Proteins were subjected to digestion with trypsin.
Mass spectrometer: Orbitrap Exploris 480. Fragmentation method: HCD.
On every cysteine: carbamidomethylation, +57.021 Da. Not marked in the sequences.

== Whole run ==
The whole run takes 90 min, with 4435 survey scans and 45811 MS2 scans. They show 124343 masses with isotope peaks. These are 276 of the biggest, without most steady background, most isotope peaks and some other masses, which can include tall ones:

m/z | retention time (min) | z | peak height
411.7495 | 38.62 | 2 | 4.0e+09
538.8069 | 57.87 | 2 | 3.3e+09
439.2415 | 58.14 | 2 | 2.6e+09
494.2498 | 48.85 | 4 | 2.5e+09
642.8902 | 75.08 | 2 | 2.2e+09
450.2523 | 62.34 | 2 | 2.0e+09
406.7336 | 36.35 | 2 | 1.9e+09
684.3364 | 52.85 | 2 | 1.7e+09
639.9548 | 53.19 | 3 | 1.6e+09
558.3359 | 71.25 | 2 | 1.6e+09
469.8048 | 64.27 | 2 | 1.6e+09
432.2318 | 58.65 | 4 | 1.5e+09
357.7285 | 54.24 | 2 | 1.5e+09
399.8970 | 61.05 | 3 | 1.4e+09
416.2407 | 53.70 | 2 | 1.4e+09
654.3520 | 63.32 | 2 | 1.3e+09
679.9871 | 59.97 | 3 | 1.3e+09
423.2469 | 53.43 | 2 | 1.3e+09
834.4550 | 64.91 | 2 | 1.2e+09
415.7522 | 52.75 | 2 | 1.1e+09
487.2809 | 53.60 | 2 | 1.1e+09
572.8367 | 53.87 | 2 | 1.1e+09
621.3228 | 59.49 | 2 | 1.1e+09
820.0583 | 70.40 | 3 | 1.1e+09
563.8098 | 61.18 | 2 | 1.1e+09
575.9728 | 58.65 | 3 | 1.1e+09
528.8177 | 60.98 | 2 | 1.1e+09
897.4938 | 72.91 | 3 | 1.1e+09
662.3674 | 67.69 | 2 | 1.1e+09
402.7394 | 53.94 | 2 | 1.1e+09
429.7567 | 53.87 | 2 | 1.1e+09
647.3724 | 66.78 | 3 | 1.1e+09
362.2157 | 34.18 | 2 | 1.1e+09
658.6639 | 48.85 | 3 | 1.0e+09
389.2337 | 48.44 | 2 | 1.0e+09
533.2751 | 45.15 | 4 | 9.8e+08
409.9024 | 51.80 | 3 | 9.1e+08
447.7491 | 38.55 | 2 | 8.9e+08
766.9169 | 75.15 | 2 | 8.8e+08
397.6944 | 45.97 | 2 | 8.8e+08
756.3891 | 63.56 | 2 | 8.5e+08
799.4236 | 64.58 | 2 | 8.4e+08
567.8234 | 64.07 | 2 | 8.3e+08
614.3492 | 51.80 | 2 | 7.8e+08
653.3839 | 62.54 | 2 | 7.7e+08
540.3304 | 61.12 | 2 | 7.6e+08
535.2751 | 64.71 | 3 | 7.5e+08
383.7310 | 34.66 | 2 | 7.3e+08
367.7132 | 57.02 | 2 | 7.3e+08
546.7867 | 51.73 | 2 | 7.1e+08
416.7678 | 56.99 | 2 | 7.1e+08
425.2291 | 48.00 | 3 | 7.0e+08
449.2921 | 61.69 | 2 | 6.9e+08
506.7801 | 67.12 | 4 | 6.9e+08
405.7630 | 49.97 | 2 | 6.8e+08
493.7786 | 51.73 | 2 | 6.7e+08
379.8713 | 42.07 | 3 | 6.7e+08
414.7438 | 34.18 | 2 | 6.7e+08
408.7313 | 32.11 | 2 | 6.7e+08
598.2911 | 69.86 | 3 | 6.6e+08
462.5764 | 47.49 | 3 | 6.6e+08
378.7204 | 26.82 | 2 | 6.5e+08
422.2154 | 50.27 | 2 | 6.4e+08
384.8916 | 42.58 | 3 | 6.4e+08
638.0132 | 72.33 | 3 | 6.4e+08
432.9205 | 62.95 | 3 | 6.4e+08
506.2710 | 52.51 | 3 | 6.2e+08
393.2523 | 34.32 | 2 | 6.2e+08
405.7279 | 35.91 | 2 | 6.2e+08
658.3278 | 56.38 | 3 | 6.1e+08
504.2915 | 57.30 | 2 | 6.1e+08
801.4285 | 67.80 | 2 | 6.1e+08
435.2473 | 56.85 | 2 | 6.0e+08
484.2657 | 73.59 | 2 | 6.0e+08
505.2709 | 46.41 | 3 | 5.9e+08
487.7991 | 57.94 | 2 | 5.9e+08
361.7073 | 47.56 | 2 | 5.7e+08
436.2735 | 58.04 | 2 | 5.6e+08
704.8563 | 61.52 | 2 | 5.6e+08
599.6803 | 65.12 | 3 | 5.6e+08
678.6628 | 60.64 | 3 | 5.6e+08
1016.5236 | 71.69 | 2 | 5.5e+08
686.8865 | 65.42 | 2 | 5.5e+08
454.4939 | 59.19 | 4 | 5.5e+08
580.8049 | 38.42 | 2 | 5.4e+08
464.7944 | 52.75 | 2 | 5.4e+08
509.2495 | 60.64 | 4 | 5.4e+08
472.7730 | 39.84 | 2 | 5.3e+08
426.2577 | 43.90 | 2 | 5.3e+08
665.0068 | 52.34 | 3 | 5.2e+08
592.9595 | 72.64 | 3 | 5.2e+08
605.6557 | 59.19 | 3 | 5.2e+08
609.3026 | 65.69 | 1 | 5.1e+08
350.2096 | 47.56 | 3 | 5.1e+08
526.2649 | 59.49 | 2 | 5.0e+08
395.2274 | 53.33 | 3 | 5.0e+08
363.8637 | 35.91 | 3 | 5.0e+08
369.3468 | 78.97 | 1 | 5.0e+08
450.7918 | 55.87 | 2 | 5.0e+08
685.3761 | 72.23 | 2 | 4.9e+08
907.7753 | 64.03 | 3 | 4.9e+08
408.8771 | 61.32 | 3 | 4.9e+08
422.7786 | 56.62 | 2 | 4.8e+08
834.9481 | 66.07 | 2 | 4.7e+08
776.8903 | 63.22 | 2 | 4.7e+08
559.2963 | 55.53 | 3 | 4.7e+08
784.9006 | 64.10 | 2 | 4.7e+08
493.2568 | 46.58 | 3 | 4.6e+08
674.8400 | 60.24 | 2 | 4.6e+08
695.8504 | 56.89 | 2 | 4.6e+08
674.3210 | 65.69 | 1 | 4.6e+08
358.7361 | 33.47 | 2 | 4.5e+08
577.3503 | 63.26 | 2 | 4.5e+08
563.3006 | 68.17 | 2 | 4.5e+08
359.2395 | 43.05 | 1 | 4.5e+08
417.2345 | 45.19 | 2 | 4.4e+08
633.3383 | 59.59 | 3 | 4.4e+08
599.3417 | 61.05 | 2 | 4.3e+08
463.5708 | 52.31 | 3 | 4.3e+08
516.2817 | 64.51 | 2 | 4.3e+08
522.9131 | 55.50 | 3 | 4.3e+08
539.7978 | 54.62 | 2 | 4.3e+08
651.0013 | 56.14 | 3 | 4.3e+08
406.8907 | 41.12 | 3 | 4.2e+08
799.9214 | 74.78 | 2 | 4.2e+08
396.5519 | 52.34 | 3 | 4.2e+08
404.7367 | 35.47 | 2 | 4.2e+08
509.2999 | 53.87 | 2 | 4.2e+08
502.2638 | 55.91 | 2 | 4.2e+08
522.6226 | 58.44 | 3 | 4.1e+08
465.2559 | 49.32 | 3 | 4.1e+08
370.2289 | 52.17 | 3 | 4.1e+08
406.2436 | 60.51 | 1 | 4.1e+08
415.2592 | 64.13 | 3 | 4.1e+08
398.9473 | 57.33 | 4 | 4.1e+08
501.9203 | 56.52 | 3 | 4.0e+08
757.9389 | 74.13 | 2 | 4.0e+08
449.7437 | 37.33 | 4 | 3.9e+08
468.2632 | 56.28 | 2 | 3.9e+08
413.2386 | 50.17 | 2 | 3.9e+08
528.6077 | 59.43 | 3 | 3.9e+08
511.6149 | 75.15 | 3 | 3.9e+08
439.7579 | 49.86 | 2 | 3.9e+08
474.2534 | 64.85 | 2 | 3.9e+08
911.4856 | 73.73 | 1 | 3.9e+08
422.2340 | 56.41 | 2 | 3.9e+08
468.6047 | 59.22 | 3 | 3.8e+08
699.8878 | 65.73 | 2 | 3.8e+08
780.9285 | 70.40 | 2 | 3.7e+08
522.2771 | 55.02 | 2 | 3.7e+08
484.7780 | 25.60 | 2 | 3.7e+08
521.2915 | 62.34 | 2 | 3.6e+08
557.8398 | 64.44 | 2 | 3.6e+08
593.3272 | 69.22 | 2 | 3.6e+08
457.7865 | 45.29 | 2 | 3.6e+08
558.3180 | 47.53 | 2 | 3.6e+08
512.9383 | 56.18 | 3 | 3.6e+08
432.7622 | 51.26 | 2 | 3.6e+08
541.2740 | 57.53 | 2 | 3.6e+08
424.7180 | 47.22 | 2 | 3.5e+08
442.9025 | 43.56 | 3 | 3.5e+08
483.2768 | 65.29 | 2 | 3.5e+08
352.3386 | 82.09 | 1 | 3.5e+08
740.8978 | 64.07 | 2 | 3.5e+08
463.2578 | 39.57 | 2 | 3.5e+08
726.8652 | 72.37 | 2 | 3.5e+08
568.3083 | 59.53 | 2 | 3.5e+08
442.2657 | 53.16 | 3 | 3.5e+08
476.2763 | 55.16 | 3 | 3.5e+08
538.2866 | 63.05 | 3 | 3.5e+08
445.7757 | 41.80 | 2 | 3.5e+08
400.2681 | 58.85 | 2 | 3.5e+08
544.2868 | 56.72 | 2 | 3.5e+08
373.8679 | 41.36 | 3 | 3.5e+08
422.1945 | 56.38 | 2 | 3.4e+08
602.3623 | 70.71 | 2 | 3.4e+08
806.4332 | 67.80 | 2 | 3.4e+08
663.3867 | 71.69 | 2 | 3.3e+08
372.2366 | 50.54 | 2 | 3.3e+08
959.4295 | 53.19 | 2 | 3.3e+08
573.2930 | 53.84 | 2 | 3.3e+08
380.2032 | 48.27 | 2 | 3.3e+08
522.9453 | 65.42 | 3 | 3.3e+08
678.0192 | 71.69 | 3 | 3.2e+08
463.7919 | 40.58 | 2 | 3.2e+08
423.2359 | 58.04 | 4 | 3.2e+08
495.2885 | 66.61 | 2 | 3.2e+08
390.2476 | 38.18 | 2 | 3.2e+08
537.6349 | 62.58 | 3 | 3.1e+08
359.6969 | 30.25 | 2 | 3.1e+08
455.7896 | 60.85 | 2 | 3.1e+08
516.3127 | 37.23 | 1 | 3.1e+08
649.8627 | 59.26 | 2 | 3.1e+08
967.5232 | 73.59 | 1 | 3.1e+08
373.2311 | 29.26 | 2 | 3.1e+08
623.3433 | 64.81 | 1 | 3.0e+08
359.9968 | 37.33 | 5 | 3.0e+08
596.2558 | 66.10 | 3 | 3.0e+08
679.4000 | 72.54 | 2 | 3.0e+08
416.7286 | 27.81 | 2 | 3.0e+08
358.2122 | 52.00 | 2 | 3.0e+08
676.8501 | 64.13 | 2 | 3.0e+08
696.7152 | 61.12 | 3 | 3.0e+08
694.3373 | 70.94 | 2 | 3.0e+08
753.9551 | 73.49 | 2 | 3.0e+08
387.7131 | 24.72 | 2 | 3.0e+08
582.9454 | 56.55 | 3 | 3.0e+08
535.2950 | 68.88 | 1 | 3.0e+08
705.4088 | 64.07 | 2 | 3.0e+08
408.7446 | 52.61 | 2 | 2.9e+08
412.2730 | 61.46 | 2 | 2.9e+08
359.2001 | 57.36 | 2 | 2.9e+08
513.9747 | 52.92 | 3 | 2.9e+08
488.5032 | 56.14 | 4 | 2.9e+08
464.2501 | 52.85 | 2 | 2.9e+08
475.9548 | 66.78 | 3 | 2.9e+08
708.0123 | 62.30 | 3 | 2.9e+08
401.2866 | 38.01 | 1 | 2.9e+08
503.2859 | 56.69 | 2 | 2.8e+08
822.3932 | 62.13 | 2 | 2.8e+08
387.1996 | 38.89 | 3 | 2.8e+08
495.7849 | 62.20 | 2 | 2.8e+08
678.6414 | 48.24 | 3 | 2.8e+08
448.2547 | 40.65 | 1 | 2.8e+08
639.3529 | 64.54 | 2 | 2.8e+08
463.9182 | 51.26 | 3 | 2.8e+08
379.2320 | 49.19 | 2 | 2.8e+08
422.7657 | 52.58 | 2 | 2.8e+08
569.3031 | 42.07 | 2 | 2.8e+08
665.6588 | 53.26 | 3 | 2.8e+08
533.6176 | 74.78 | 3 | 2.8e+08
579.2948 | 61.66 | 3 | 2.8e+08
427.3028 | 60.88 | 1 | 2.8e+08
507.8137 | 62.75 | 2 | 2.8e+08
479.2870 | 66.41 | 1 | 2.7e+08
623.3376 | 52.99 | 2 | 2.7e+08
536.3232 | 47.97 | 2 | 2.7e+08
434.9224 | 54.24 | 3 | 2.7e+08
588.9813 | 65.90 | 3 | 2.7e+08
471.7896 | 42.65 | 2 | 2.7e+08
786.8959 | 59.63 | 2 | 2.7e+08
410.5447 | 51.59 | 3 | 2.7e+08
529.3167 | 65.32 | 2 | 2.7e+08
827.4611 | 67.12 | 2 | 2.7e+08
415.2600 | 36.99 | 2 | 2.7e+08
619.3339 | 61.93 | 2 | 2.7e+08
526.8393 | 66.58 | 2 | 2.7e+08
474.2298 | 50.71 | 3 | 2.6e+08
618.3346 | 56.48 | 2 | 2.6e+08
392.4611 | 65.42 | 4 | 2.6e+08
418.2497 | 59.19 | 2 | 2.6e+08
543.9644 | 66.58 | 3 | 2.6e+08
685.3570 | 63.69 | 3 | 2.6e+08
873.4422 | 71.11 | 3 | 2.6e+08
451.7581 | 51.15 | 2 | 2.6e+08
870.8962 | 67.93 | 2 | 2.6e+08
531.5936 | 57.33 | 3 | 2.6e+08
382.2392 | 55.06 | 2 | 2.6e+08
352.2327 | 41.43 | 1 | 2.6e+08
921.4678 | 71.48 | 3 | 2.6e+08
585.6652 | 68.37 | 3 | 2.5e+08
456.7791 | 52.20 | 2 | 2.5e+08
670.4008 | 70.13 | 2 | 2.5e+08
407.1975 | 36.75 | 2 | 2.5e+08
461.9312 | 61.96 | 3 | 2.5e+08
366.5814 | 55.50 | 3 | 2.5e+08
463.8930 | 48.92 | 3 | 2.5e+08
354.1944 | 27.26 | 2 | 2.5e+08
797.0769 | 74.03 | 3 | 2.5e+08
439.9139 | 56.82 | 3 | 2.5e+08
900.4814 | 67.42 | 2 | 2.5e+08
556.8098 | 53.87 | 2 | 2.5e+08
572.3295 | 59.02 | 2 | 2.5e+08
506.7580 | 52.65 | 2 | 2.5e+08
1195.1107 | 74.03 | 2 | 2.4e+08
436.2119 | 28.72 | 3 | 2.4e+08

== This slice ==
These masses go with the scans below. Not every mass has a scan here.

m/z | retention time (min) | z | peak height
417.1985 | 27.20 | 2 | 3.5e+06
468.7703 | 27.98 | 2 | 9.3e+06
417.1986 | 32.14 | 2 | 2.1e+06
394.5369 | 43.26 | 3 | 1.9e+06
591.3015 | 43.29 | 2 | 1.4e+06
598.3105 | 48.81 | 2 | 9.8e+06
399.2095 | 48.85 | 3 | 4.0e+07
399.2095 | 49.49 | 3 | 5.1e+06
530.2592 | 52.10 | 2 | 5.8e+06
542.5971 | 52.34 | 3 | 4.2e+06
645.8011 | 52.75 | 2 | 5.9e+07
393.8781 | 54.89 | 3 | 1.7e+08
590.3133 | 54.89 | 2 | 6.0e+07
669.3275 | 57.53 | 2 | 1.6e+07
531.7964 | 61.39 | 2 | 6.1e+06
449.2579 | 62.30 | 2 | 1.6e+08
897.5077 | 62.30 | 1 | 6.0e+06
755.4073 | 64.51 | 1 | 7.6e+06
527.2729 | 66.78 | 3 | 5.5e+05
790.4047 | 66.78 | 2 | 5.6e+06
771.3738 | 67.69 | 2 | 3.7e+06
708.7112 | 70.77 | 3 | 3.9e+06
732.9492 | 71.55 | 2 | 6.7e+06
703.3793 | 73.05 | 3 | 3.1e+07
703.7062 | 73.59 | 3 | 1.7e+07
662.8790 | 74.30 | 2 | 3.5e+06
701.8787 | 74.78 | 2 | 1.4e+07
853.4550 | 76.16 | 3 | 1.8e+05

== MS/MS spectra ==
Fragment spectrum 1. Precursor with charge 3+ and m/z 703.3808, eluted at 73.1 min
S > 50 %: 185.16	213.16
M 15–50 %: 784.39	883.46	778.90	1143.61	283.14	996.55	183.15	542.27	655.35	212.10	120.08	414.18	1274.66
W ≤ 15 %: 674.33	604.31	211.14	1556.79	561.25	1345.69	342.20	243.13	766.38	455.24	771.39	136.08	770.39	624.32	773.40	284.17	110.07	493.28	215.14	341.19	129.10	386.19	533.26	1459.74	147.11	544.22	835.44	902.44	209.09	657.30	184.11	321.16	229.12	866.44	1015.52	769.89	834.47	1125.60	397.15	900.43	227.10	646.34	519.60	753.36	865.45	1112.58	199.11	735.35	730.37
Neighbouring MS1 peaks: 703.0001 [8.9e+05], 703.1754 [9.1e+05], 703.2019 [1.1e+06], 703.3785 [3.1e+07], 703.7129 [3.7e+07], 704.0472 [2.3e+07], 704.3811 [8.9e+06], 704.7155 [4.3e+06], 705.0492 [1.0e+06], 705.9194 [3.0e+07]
Proposed peptides:
1. VLEPLPNAMFLVELSNGHK | firm
What each peak is: 110.07 (imm. H), 120.08 (imm. F), 129.10 (y1-H2O), 147.11 (y1), 183.15 (int. PL-CO), 184.11 (int. PN-CO), 185.16 (a2), 199.11 (int. EP-CO), 209.09 (int. EP-H2O), 211.14 (int. PL), 212.10 (int. PN), 213.16 (b2), 215.14 (int. LE-CO), 227.10 (int. EP), 229.12 (int. VE), 243.13 (int. LE), 283.14 (int. PNA), 284.17 (y2), 341.19 (y3), 342.20 (b3), 414.18 (int. PNAM), 455.24 (y4), 493.28 (int. PLPNA), 542.27 (y5), 561.25 (int. PNAMF), 624.32 (int. PLPNAM), 655.35 (y6), 674.33 (int. PNAMFL), 730.37 (y13(2+)), 766.38 (y7-H2O), 769.89 (y14-H2O(2+)), 770.39 (y14-NH3(2+)), 778.90 (y14(2+)), 784.39 (y7), 834.47 (b8), 835.44 (y15(2+)), 865.45 (y8-H2O), 883.46 (y8), 996.55 (y9), 1112.58 (b10), 1125.60 (y10-H2O), 1143.61 (y10), 1274.66 (y11), 1345.69 (y12), 1459.74 (y13), 1556.79 (y14)

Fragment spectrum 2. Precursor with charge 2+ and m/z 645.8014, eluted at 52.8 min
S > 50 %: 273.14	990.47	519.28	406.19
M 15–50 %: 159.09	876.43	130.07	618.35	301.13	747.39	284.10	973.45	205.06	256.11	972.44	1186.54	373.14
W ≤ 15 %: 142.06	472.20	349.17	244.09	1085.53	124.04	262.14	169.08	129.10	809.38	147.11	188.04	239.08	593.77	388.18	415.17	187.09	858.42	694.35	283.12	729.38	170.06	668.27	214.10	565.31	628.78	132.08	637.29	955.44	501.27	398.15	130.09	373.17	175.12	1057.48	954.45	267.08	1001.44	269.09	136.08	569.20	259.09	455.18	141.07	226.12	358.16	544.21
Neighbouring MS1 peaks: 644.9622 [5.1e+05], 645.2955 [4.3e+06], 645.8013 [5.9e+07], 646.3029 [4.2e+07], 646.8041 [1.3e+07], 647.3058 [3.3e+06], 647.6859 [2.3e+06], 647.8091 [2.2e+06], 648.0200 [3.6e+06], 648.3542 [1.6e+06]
Proposed peptides:
1. NWNEEVLGSDK | firm
What each peak is: 129.10 (y1-H2O), 130.09 (y1-NH3), 147.11 (y1), 159.09 (imm. W), 244.09 (int. NE), 259.09 (int. EE), 262.14 (y2), 273.14 (a2), 283.12 (b2-H2O), 284.10 (b2-NH3), 301.13 (b2), 349.17 (y3), 358.16 (int. EEV), 373.14 (int. NEE), 373.17 (int. LGSD), 388.18 (y4-H2O), 398.15 (b3-NH3), 406.19 (y4), 415.17 (b3), 472.20 (int. NEEV), 501.27 (y5-H2O), 519.28 (y5), 544.21 (b4), 618.35 (y6), 637.29 (parent-NH3(2+)), 729.38 (y7-H2O), 747.39 (y7), 858.42 (y8-H2O), 876.43 (y8), 973.45 (y9-NH3), 990.47 (y9)

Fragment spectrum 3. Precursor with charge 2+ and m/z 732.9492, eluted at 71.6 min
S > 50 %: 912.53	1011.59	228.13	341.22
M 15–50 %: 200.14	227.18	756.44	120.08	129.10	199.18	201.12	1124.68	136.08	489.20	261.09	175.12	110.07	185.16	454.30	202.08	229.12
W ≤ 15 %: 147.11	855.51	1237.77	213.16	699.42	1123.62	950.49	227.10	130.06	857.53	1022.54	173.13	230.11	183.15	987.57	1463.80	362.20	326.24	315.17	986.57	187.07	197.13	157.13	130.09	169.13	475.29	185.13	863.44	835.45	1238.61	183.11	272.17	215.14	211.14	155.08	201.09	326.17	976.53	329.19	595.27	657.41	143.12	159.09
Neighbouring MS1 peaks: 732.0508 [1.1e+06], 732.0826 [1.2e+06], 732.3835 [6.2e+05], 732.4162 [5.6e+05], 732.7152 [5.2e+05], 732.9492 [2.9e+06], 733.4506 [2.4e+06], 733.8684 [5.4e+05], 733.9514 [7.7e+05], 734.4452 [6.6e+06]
Proposed peptides:
1. NILLVGVGGSILGPR | firm
What each peak is: 155.08 (int. GP), 173.13 (int. SI-CO), 175.12 (y1), 183.11 (int. SI-H2O), 185.16 (int. LV-CO), 199.18 (int. IL-CO), 200.14 (a2), 201.12 (int. SI), 202.08 (int. GGS), 213.16 (int. LV), 227.18 (int. IL), 228.13 (b2), 272.17 (y2), 315.17 (int. GGSI), 326.24 (int. LLV), 329.19 (y3), 341.22 (b3), 454.30 (b4), 699.42 (y7), 756.44 (y8), 855.51 (y9), 912.53 (y10), 1011.59 (y11), 1124.68 (y12), 1237.77 (y13)

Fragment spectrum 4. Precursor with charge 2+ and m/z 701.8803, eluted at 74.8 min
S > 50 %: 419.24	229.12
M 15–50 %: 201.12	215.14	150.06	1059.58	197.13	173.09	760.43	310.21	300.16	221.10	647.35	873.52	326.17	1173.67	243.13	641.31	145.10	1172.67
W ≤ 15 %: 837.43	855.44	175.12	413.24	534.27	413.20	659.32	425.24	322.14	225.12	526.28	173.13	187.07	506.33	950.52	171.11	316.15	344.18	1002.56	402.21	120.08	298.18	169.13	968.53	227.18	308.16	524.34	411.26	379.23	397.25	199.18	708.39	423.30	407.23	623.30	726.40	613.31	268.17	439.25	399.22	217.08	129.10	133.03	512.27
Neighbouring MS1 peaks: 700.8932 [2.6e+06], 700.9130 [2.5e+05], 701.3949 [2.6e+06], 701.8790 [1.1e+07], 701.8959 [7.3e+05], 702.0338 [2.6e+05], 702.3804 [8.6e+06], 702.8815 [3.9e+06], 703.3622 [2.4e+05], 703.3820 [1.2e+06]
Proposed peptides:
1. ELTVDTPVIITAM | firm
What each peak is: 150.06 (y1), 215.14 (a2), 221.10 (y2), 225.12 (b2-H2O), 243.13 (b2), 298.18 (int. TPV), 310.21 (int. PVI), 316.15 (int. TVD), 322.14 (y3), 326.17 (b3-H2O), 344.18 (b3), 411.26 (int. TPVI), 413.20 (int. VDTP), 423.30 (int. PVII), 425.24 (b4-H2O), 524.34 (int. PVIIT), 641.31 (b6-H2O), 659.32 (b6), 837.43 (b8-H2O), 855.44 (b8), 950.52 (b9-H2O), 968.53 (b9), 1059.58 (y10)

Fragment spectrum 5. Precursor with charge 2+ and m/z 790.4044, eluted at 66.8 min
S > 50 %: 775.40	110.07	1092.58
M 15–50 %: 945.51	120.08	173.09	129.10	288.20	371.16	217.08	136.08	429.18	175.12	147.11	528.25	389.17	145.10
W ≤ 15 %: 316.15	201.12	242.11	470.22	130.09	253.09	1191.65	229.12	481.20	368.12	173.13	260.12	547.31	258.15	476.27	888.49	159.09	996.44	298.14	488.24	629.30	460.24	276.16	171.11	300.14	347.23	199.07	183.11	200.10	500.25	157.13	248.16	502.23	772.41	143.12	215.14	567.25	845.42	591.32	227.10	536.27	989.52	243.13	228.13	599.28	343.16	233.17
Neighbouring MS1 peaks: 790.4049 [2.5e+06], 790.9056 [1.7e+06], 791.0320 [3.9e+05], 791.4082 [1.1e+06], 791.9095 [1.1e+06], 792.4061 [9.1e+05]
Proposed peptides:
1. TASEVFGIPMAEVTK | firm
What each peak is: 120.08 (imm. F), 129.10 (y1-H2O), 130.09 (y1-NH3), 143.12 (int. GI-CO), 145.10 (a2), 147.11 (y1), 171.11 (int. GI), 173.09 (b2), 173.13 (int. VT-CO), 183.11 (int. VT-H2O), 199.07 (int. SE-H2O), 201.12 (int. VT), 217.08 (int. SE), 229.12 (int. EV), 242.11 (b3-H2O), 248.16 (y2), 260.12 (b3), 298.14 (int. SEV-H2O), 300.14 (int. PMA), 316.15 (int. SEV), 347.23 (y3), 371.16 (b4-H2O), 389.17 (b4), 429.18 (int. PMAE), 460.24 (a5), 470.22 (b5-H2O), 476.27 (y4), 488.24 (b5), 528.25 (int. PMAEV), 547.31 (y5), 629.30 (int. PMAEVT), 775.40 (y7), 888.49 (y8), 945.51 (y9), 1092.58 (y10), 1191.65 (y11)

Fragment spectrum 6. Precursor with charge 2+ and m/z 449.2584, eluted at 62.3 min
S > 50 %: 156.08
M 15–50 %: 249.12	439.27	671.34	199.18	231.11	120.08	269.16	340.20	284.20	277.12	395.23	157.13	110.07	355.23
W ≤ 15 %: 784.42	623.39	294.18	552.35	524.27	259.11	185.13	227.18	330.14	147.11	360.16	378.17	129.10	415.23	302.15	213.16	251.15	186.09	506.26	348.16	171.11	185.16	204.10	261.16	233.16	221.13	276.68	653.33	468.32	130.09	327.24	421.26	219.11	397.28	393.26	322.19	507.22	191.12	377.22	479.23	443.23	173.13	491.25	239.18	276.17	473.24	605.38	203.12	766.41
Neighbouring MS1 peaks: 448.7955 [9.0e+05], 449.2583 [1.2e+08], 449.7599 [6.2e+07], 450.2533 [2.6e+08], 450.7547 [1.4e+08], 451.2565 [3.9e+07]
Proposed peptides:
1. LLFETFK | firm
What each peak is: 120.08 (imm. F), 129.10 (y1-H2O), 130.09 (y1-NH3), 147.11 (y1), 199.18 (a2), 227.18 (b2), 276.17 (y2-H2O), 294.18 (y2), 360.16 (int. FET-H2O), 377.22 (y3-H2O), 378.17 (int. FET), 395.23 (y3), 491.25 (int. LFET), 506.26 (y4-H2O), 524.27 (y4), 653.33 (y5-H2O), 671.34 (y5), 766.41 (y6-H2O), 784.42 (y6)

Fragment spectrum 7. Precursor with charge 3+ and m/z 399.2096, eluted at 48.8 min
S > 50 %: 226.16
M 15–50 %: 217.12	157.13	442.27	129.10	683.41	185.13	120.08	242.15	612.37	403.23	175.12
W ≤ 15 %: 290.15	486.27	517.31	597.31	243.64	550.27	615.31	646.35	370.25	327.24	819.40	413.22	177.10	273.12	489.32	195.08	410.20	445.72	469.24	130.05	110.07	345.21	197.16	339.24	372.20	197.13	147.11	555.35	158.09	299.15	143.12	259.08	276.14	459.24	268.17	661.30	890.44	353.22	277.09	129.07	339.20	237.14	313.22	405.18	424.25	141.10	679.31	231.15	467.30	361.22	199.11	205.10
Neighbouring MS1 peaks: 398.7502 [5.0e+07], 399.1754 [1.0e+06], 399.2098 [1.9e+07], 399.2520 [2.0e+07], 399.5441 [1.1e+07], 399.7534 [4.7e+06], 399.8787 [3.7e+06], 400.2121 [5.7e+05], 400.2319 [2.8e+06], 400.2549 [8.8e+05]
Proposed peptides:
1. KLAGFEM(+15.99)IDR | firm
What each peak is: 120.08 (imm. F), 158.09 (y1-NH3), 175.12 (y1), 273.12 (y2-NH3), 290.15 (y2), 313.22 (b3), 353.22 (b4-NH3), 370.25 (b4), 403.23 (y3), 405.18 (y6-NH3(2+)), 486.27 (y4-CH4SO), 489.32 (a5), 517.31 (b5), 550.27 (y4), 615.31 (y5-CH4SO), 646.35 (b6), 661.30 (y5-H2O), 679.31 (y5), 819.40 (y7-CH4SO), 890.44 (y8-CH4SO)

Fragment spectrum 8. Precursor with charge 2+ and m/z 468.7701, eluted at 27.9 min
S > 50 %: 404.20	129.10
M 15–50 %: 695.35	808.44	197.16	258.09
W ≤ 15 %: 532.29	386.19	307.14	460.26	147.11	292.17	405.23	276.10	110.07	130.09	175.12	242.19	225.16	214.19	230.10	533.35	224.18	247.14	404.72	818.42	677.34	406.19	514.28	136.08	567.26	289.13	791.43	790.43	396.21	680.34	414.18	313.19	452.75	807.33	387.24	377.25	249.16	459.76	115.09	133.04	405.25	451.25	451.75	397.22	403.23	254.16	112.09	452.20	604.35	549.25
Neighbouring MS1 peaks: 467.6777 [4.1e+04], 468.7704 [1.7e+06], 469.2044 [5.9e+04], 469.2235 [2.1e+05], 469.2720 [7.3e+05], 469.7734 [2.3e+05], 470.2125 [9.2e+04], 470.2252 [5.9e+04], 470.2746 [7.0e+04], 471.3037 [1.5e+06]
Proposed peptides:
1. KIYKPCK | firm
What each peak is: 129.10 (y1-H2O), 130.09 (y1-NH3), 133.04 (imm. C(cam)), 136.08 (imm. Y), 147.11 (y1), 214.19 (a2), 224.18 (b2-H2O), 225.16 (b2-NH3), 230.10 (int. PC-CO), 242.19 (b2), 258.09 (int. PC), 289.13 (y2-H2O), 292.17 (int. YK), 307.14 (y2), 377.25 (a3), 386.19 (y3-H2O), 387.24 (b3-H2O), 396.21 (y6-NH3(2+)), 404.20 (y3), 404.72 (y6(2+)), 405.25 (b3), 459.76 (parent-H2O(2+)), 460.26 (parent-NH3(2+)), 514.28 (y4-H2O), 532.29 (y4), 533.35 (b4), 549.25 (int. YKPC), 695.35 (y5), 790.43 (b6), 808.44 (y6)

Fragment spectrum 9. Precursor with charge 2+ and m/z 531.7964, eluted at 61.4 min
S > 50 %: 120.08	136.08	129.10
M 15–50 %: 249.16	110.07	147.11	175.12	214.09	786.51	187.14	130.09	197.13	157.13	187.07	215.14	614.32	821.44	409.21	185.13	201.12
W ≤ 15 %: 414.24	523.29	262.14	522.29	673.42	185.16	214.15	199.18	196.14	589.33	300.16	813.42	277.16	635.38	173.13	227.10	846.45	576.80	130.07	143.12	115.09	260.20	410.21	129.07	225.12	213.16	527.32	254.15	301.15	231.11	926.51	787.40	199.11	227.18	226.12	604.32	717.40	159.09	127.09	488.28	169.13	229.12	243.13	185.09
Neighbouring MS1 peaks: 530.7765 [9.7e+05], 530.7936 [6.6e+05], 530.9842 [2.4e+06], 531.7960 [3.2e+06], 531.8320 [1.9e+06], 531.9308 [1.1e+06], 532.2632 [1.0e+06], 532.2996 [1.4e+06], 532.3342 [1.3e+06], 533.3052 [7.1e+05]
Proposed peptides:
1. QLGEILFDK | firm
What each peak is: 120.08 (imm. F), 129.10 (y1-H2O), 130.09 (y1-NH3), 147.11 (y1), 214.15 (a2), 225.12 (b2-NH3), 262.14 (y2), 300.16 (int. LGE), 409.21 (y3), 410.21 (b4-H2O), 522.29 (y4), 635.38 (y5), 821.44 (y7)

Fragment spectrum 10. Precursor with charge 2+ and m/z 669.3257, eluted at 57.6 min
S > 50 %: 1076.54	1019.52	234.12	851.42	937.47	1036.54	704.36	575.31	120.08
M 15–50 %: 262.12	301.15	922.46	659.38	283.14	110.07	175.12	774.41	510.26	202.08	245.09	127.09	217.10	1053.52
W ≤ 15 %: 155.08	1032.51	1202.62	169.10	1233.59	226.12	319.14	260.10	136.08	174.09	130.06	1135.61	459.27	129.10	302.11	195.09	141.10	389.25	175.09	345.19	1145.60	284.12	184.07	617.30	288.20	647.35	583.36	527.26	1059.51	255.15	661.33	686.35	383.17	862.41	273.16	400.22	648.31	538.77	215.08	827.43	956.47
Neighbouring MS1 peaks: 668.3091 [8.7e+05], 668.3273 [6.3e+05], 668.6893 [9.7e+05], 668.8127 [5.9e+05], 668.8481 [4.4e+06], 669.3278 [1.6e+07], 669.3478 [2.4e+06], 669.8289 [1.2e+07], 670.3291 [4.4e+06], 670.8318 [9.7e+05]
Proposed peptides:
1. NFGPAFEGETIR | firm
What each peak is: 120.08 (imm. F), 127.09 (int. GP-CO), 141.10 (int. PA-CO), 155.08 (int. GP), 169.10 (int. PA), 175.12 (y1), 226.12 (int. GPA), 234.12 (a2), 245.09 (b2-NH3), 262.12 (b2), 288.20 (y2), 302.11 (b3-NH3), 319.14 (b3), 389.25 (y3), 510.26 (y9(2+)), 538.77 (y10(2+)), 575.31 (y5), 686.35 (y6-H2O), 704.36 (y6), 851.42 (y7), 922.46 (y8), 1019.52 (y9), 1059.51 (y10-NH3), 1076.54 (y10)

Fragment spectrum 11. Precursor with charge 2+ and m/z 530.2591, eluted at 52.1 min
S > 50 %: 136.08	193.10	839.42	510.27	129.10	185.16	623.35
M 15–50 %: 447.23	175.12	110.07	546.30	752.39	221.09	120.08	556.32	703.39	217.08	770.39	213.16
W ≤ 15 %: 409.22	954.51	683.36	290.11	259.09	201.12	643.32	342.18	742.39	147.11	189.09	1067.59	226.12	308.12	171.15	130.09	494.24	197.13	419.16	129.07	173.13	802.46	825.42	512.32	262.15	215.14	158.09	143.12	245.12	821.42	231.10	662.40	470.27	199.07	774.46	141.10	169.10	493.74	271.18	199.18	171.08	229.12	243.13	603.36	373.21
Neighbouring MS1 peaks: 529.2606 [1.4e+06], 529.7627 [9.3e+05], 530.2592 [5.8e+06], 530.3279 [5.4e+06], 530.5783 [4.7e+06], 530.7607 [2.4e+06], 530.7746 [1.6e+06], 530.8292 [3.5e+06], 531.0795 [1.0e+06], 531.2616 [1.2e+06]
Proposed peptides:
1. GYSEITFSR | firm
What each peak is: 120.08 (imm. F), 136.08 (imm. Y), 158.09 (y1-NH3), 175.12 (y1), 189.09 (int. SE-CO), 193.10 (a2), 197.13 (int. IT-H2O), 199.07 (int. SE-H2O), 215.14 (int. IT), 217.08 (int. SE), 221.09 (b2), 243.13 (int. EI), 245.12 (y2-NH3), 262.15 (y2), 290.11 (b3-H2O), 308.12 (b3), 409.22 (y3), 419.16 (b4-H2O), 510.27 (y4), 623.35 (y5), 752.39 (y6), 821.42 (y7-H2O), 839.42 (y7)

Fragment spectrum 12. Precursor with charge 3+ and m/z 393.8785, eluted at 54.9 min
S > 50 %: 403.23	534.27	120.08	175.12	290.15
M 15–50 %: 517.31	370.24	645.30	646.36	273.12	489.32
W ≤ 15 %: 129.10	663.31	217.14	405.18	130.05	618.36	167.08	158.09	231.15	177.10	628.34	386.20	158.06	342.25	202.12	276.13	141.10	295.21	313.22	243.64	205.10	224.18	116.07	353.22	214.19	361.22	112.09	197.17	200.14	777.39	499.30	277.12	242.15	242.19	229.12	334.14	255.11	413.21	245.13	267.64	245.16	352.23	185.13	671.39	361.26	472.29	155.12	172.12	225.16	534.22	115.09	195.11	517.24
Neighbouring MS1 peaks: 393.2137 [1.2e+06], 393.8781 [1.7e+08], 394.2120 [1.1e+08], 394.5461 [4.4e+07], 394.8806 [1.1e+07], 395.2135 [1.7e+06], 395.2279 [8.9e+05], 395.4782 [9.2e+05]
Against scan 7, this peptide measures about 15.99 Da lighter. Shared peaks include scan 7's b3, b4, b5, b6, y1, y2 and y3. Moved by the same mass: scan 7's y4 to 534.27, y5 to 663.31.
Proposed peptides:
1. KLAGFEMIDR | firm
What each peak is: 112.09 (imm. R-NH3), 120.08 (imm. F), 158.09 (y1-NH3), 175.12 (y1), 177.10 (int. GF-CO), 185.13 (int. LA), 202.12 (y3(2+)), 205.10 (int. GF), 214.19 (a2), 217.14 (int. MI-CO), 224.18 (b2-H2O), 225.16 (b2-NH3), 229.12 (int. ID), 242.15 (int. LAG), 242.19 (b2), 245.13 (int. MI), 267.64 (y4(2+)), 273.12 (y2-NH3), 276.13 (int. AGF), 277.12 (int. FE), 290.15 (y2), 295.21 (b3-H2O), 313.22 (b3), 334.14 (int. GFE), 342.25 (a4), 352.23 (b4-H2O), 353.22 (b4-NH3), 370.24 (b4), 386.20 (y3-NH3), 403.23 (y3), 405.18 (int. AGFE), 489.32 (a5), 499.30 (b5-H2O), 517.24 (y4-NH3), 517.31 (b5), 534.27 (y4), 618.36 (a6), 628.34 (b6-H2O), 645.30 (y5-H2O), 646.36 (b6), 663.31 (y5), 777.39 (b7)

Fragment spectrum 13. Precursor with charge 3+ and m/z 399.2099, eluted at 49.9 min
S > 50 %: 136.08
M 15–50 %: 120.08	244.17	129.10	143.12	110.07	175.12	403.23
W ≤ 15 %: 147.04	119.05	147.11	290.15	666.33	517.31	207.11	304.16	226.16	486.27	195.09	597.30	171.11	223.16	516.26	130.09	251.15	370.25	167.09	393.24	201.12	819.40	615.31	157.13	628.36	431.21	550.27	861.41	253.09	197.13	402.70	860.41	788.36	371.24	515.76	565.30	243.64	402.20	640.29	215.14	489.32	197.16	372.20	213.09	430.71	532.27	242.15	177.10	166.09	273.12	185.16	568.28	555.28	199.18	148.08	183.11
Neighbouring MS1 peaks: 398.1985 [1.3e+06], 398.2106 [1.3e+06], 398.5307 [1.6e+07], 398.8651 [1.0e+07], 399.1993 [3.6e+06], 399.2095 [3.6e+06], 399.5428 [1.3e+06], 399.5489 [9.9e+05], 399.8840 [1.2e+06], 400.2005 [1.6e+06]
The same precursor as scan 7. Recurring here: scan 7's b4, b5, y1, y2, y3 and y4.
Proposed peptides:
1. KLAGFEM(+15.99)IDR | firm
What each peak is: 120.08 (imm. F), 175.12 (y1), 273.12 (y2-NH3), 290.15 (y2), 370.25 (b4), 403.23 (y3), 486.27 (y4-CH4SO), 489.32 (a5), 517.31 (b5), 550.27 (y4), 615.31 (y5-CH4SO), 819.40 (y7-CH4SO)

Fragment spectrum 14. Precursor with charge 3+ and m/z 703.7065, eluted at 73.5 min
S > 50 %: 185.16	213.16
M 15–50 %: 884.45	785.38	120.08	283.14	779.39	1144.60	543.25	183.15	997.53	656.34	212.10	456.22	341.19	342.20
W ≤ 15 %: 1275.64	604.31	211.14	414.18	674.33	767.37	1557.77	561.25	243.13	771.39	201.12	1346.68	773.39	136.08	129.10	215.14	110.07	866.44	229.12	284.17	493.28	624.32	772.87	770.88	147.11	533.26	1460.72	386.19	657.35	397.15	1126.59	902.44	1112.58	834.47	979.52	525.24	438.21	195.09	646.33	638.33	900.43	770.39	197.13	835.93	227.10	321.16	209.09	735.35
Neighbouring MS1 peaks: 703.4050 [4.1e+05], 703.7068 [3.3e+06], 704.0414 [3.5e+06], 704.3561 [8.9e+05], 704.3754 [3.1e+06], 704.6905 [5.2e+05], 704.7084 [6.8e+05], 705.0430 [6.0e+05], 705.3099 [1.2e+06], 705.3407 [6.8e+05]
Against scan 1, this peptide measures about 0.98 Da heavier. The peaks in common include that scan's b2, b3, b8, b10, y1, y2 and y3. Moved by the same mass: scan 1's y4 to 456.22, y5 to 543.25, y6 to 656.34, y7 to 785.38, y8 to 884.45.
Proposed peptides:
1. VLEPLPNAMFLVELSN(+0.98)GHK | firm
What each peak is: 110.07 (imm. H), 120.08 (imm. F), 129.10 (y1-H2O), 147.11 (y1), 183.15 (int. PL-CO), 185.16 (a2), 195.09 (int. GH), 201.12 (int. LS), 209.09 (int. EP-H2O), 211.14 (int. PL), 212.10 (int. PN), 213.16 (b2), 215.14 (int. LE-CO), 227.10 (int. EP), 229.12 (int. VE), 243.13 (int. LE), 283.14 (int. PNA), 284.17 (y2), 341.19 (y3), 342.20 (b3), 397.15 (int. SN(+0.98)GH), 414.18 (int. PNAM), 438.21 (y4-H2O), 456.22 (y4), 493.28 (int. PLPNA), 525.24 (y5-H2O), 543.25 (y5), 561.25 (int. PNAMF), 624.32 (int. PLPNAM), 638.33 (y11(2+)), 656.34 (y6), 674.33 (int. PNAMFL), 767.37 (y7-H2O), 770.39 (y14-H2O(2+)), 770.88 (y14-NH3(2+)), 771.39 (y14-NH3(2+) isotope), 779.39 (y14(2+)), 785.38 (y7), 834.47 (b8), 835.93 (y15(2+)), 866.44 (y8-H2O), 884.45 (y8), 979.52 (y9-H2O), 997.53 (y9), 1112.58 (b10), 1126.59 (y10-H2O), 1144.60 (y10), 1275.64 (y11), 1346.68 (y12), 1460.72 (y13), 1557.77 (y14)

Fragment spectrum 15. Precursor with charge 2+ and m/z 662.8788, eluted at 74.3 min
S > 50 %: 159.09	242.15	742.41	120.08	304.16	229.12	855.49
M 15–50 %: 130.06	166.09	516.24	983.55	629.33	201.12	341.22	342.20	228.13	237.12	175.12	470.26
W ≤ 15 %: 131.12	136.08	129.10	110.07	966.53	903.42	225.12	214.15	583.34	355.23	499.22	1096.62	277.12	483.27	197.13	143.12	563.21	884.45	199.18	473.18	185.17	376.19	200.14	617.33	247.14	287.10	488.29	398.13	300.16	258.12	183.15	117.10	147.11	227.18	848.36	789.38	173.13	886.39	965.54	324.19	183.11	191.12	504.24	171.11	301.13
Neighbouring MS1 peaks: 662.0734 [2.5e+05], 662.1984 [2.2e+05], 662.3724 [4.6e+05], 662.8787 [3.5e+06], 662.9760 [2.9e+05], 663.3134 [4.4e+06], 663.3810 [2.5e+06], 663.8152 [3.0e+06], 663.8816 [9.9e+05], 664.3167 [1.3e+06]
Proposed peptides:
1. DLIQILLPDER | firm
What each peak is: 175.12 (y1), 199.18 (int. LI-CO), 201.12 (a2), 214.15 (int. IQ-CO), 227.18 (int. LI), 229.12 (b2), 242.15 (int. IQ), 304.16 (y2), 324.19 (b3-H2O), 342.20 (b3), 355.23 (int. LIQ), 470.26 (b4), 483.27 (y8-H2O(2+)), 499.22 (y4-NH3), 516.24 (y4), 583.34 (b5), 629.33 (y5), 742.41 (y6), 855.49 (y7), 965.54 (y8-H2O), 966.53 (y8-NH3), 983.55 (y8)

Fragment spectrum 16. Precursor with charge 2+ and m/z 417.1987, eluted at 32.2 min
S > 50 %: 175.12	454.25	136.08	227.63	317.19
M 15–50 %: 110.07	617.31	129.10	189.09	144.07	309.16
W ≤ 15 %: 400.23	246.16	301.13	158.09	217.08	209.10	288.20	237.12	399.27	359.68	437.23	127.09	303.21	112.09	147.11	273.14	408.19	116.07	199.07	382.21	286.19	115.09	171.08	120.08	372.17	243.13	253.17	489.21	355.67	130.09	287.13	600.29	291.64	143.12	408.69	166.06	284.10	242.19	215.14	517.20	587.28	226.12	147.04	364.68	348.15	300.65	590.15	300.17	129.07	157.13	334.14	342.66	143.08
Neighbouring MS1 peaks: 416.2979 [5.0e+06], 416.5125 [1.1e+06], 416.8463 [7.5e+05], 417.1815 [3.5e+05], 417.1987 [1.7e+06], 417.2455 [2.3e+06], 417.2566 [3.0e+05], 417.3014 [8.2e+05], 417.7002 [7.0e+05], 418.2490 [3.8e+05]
Proposed peptides:
1. DTYHAAR | firm
What each peak is: 110.07 (imm. H), 112.09 (imm. R-NH3), 115.09 (int. AA-CO), 136.08 (imm. Y), 143.08 (int. AA), 158.09 (y1-NH3), 175.12 (y1), 189.09 (a2), 199.07 (b2-H2O), 209.10 (int. HA), 217.08 (b2), 227.63 (y4(2+)), 246.16 (y2), 273.14 (int. YH-CO), 300.17 (y3-NH3), 300.65 (y5-NH3(2+)), 301.13 (int. YH), 309.16 (y5(2+)), 317.19 (y3), 359.68 (y6(2+)), 372.17 (int. YHA), 408.19 (parent-H2O(2+)), 408.69 (parent-NH3(2+)), 437.23 (y4-NH3), 454.25 (y4), 489.21 (a4), 517.20 (b4), 600.29 (y5-NH3), 617.31 (y5)

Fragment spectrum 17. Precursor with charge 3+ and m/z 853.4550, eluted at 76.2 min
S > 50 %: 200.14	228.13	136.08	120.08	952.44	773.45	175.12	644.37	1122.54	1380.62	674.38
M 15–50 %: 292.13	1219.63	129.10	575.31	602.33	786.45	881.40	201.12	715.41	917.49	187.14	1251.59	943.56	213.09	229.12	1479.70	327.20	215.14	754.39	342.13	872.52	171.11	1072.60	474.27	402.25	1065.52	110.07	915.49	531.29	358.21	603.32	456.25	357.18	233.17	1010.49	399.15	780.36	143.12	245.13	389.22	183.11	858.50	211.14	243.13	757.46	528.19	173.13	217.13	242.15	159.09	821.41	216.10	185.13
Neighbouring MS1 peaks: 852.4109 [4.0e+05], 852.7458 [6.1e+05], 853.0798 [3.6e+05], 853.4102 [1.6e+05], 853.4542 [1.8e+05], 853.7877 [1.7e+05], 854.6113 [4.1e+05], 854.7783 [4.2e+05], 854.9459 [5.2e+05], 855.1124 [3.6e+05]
Proposed peptides:
1. GGIEVGGVEYLNQGLEAVVVGEITR | good
What each peak is: 136.08 (imm. Y), 175.12 (y1), 200.14 (a3), 228.13 (b3), 357.18 (b4), 456.25 (b5), 575.31 (y5), 674.38 (y6), 773.45 (y7), 872.52 (y8), 943.56 (y9), 1072.60 (y10)
Probably mixed in: FICDVTVYPGEDELMALAEGGLR/3 at m/z 852.41, with 402.25 (y4), 531.29 (y5), 602.33 (y6), 715.41 (y7), 786.45 (y8), 917.49 (y9)

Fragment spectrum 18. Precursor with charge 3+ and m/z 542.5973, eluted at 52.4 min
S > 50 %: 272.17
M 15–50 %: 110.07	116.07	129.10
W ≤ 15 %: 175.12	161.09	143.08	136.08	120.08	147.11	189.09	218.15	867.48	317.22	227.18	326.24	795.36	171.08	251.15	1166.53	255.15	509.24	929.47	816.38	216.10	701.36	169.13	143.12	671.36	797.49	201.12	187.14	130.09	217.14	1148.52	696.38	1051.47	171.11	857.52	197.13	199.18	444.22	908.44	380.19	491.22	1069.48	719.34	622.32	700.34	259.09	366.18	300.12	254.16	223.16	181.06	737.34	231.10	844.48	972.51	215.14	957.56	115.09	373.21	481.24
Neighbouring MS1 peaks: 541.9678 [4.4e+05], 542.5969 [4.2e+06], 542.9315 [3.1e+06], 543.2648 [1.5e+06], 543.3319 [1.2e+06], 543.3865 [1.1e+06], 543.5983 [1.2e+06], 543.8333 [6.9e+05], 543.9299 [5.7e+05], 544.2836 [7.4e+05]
Proposed peptides:
1. STEELHLDSGLGDPR | firm
What each peak is: 110.07 (imm. H), 143.12 (int. GL-CO), 161.09 (a2), 171.08 (b2-H2O), 171.11 (int. GL), 175.12 (y1), 189.09 (b2), 223.16 (int. LH-CO), 231.10 (int. TE), 251.15 (int. LH), 254.16 (y2-H2O), 255.15 (y2-NH3), 259.09 (int. EE), 272.17 (y2), 300.12 (b3-H2O), 366.18 (int. HLD), 380.19 (int. ELH), 444.22 (y4), 509.24 (int. EELH), 701.36 (y7), 816.38 (y8), 929.47 (y9), 1051.47 (b10-H2O), 1069.48 (b10)

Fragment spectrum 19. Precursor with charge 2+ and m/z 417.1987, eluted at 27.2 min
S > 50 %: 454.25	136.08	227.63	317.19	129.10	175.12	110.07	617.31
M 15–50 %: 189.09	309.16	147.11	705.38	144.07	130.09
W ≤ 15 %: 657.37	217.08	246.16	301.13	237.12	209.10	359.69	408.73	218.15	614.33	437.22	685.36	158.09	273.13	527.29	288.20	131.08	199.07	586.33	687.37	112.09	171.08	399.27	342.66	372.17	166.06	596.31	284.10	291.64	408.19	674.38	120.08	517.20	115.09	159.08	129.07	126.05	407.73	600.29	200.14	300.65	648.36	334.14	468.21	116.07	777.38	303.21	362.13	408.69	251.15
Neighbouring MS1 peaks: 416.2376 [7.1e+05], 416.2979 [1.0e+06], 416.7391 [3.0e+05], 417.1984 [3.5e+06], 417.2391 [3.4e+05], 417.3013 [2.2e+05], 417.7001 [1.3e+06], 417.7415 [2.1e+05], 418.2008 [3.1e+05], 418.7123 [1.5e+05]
The same precursor as scan 16, but 5 min earlier. Recurring here: scan 16's y1, y2, y3, y4, y4(2+), y5, y5(2+) and y6(2+).
Proposed peptides:
1. DTYHAAR | firm
What each peak is: 110.07 (imm. H), 112.09 (imm. R-NH3), 136.08 (imm. Y), 158.09 (y1-NH3), 175.12 (y1), 189.09 (a2), 199.07 (b2-H2O), 209.10 (int. HA), 217.08 (b2), 227.63 (y4(2+)), 246.16 (y2), 273.13 (int. YH-CO), 300.65 (y5-NH3(2+)), 301.13 (int. YH), 309.16 (y5(2+)), 317.19 (y3), 359.69 (y6(2+)), 362.13 (b3-H2O), 372.17 (int. YHA), 408.19 (parent-H2O(2+)), 408.69 (parent-NH3(2+)), 437.22 (y4-NH3), 454.25 (y4), 517.20 (b4), 600.29 (y5-NH3), 617.31 (y5)

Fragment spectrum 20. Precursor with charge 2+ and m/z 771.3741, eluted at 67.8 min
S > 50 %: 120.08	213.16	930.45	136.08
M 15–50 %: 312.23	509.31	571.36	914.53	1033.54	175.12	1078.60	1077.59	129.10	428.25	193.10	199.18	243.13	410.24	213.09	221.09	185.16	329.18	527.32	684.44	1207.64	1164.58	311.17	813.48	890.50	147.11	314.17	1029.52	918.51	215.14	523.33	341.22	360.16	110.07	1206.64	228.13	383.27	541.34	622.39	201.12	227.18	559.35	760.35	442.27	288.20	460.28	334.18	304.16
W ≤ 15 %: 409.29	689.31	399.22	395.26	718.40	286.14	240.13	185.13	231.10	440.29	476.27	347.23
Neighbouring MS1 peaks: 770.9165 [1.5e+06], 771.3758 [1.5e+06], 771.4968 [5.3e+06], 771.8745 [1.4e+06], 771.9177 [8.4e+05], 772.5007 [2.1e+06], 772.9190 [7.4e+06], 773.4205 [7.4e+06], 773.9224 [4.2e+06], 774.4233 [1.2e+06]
Proposed peptides:
1. ETFMDSLEIESIK | firm
What each peak is: 120.08 (imm. F), 129.10 (y1-H2O), 147.11 (y1), 213.09 (b2-H2O), 231.10 (b2), 347.23 (y3), 360.16 (b3-H2O), 476.27 (y4), 718.40 (y6), 918.51 (y8), 1033.54 (y9), 1164.58 (y10)

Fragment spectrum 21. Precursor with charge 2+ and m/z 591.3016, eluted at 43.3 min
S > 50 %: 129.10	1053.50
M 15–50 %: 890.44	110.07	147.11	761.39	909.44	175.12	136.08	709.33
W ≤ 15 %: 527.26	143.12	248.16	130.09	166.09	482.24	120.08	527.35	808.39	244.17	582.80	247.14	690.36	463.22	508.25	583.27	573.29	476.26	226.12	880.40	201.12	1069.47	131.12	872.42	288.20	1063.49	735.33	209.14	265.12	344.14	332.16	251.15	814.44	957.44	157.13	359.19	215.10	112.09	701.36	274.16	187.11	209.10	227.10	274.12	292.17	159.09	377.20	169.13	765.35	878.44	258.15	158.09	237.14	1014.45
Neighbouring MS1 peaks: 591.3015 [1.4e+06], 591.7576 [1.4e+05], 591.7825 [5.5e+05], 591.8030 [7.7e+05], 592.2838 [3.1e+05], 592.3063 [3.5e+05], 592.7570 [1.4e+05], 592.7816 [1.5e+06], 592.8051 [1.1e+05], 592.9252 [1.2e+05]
Proposed peptides:
1. KYEAARPEFA | firm
What each peak is: 112.09 (imm. R-NH3), 120.08 (imm. F), 136.08 (imm. Y), 274.16 (b2-H2O), 292.17 (b2), 463.22 (y4), 690.36 (y6), 761.39 (y7), 872.42 (y8-H2O), 890.44 (y8), 1053.50 (y9)

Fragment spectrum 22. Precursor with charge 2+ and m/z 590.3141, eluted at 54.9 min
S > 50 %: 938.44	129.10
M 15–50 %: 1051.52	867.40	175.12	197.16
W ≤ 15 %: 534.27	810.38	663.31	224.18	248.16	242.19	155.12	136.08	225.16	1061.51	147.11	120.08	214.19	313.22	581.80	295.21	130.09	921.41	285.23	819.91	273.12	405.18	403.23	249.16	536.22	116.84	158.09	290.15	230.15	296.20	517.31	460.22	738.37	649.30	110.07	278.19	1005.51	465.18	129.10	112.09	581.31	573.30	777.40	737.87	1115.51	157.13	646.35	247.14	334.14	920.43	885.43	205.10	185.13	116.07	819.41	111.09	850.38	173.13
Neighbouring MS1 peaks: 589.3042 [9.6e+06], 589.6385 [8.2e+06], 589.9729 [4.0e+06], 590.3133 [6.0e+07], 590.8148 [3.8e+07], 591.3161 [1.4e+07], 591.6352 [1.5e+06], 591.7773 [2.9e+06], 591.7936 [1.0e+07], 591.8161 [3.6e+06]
Same neutral mass as scan 12, at another charge and at about the same time. Shared peaks include scan 12's b5, b6, b7, y1, y2, y3, y4 and y5.
Proposed peptides:
1. KLAGFEMIDR | firm
What each peak is: 112.09 (imm. R-NH3), 120.08 (imm. F), 157.13 (int. LA-CO), 158.09 (y1-NH3), 175.12 (y1), 185.13 (int. LA), 205.10 (int. GF), 214.19 (a2), 224.18 (b2-H2O), 225.16 (b2-NH3), 242.19 (b2), 273.12 (y2-NH3), 285.23 (a3), 290.15 (y2), 295.21 (b3-H2O), 296.20 (b3-NH3), 313.22 (b3), 334.14 (int. GFE), 403.23 (y3), 405.18 (int. AGFE), 465.18 (int. GFEM), 517.31 (b5), 534.27 (y4), 581.31 (parent-H2O(2+)), 581.80 (parent-NH3(2+)), 646.35 (b6), 663.31 (y5), 777.40 (b7), 810.38 (y6), 850.38 (y7-NH3), 867.40 (y7), 920.43 (y8-H2O), 921.41 (y8-NH3), 938.44 (y8), 1005.51 (b9), 1051.52 (y9)

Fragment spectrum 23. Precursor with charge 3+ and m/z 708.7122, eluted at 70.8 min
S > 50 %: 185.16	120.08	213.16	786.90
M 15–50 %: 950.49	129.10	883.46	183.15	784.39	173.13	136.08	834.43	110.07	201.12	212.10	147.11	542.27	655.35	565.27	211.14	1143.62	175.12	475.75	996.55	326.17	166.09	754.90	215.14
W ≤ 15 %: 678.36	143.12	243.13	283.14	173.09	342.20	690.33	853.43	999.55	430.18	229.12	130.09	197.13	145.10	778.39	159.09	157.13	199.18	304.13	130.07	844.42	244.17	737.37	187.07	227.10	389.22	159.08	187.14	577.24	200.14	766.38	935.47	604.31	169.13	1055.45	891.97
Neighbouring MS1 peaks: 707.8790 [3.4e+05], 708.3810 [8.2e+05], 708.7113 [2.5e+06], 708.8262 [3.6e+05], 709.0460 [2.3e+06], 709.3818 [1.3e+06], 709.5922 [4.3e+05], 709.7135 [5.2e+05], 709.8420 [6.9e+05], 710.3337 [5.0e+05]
Relative to scan 1, this peptide measures about 15.99 Da heavier. Shared peaks include scan 1's b3, y1, y5, y6, y7, y8, y9 and y10. Moved by the same mass, divided by the ion's charge: scan 1's y14(2+) to 786.90.
Proposed peptides:
1. VLEPLPNAM(+15.99)FLVELSNGHK | firm
What each peak is: 110.07 (imm. H), 120.08 (imm. F), 129.10 (y1-H2O), 130.09 (y1-NH3), 147.11 (y1), 173.13 (int. LS-CO), 183.15 (int. PL-CO), 185.16 (a2), 201.12 (int. LS), 211.14 (int. PL), 212.10 (int. PN), 213.16 (b2), 215.14 (int. LE-CO), 227.10 (int. EP), 229.12 (int. VE), 243.13 (int. LE), 283.14 (int. PNA), 342.20 (b3), 430.18 (int. PNAM(+15.99)), 542.27 (y5), 577.24 (int. PNAM(+15.99)F), 655.35 (y6), 690.33 (int. PNAM(+15.99)FL), 754.90 (y14-CH4SO(2+)), 766.38 (y7-H2O), 778.39 (y14-NH3(2+)), 784.39 (y7), 786.90 (y14(2+)), 834.43 (y15-H2O(2+)), 883.46 (y8), 891.97 (y16(2+)), 996.55 (y9), 1143.62 (y10)
Probably mixed in: HAGAEVICTDVGMAFPLDPPELMAHR/4 at m/z 709.34, with 175.12 (y1), 565.27 (b6), 678.36 (b7), 853.43 (y7), 950.49 (y8)

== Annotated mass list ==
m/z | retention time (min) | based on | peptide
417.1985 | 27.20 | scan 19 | DTYHAAR
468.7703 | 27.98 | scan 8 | KIYKPCK
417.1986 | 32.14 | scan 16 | DTYHAAR
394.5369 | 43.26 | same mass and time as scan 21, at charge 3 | KYEAARPEFA
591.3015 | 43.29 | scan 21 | KYEAARPEFA
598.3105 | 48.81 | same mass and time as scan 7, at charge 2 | KLAGFEM(+15.99)IDR
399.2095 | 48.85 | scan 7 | KLAGFEM(+15.99)IDR
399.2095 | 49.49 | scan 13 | KLAGFEM(+15.99)IDR
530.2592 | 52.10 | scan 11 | GYSEITFSR
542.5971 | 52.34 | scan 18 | STEELHLDSGLGDPR
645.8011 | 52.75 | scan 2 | NWNEEVLGSDK
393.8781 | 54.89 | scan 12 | KLAGFEMIDR
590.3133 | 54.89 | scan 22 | KLAGFEMIDR
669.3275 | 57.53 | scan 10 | NFGPAFEGETIR
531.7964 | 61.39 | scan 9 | QLGEILFDK
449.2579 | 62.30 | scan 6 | LLFETFK
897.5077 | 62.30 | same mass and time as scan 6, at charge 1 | LLFETFK
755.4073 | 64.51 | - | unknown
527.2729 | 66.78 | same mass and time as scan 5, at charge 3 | TASEVFGIPMAEVTK
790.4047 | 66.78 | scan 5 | TASEVFGIPMAEVTK
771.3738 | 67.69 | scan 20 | ETFMDSLEIESIK
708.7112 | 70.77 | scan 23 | VLEPLPNAM(+15.99)FLVELSNGHK
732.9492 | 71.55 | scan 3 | NILLVGVGGSILGPR
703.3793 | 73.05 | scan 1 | VLEPLPNAMFLVELSNGHK
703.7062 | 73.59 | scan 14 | VLEPLPNAMFLVELSN(+0.98)GHK
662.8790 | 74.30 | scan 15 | DLIQILLPDER
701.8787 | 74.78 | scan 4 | ELTVDTPVIITAM
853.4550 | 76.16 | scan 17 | GGIEVGGVEYLNQGLEAVVVGEITR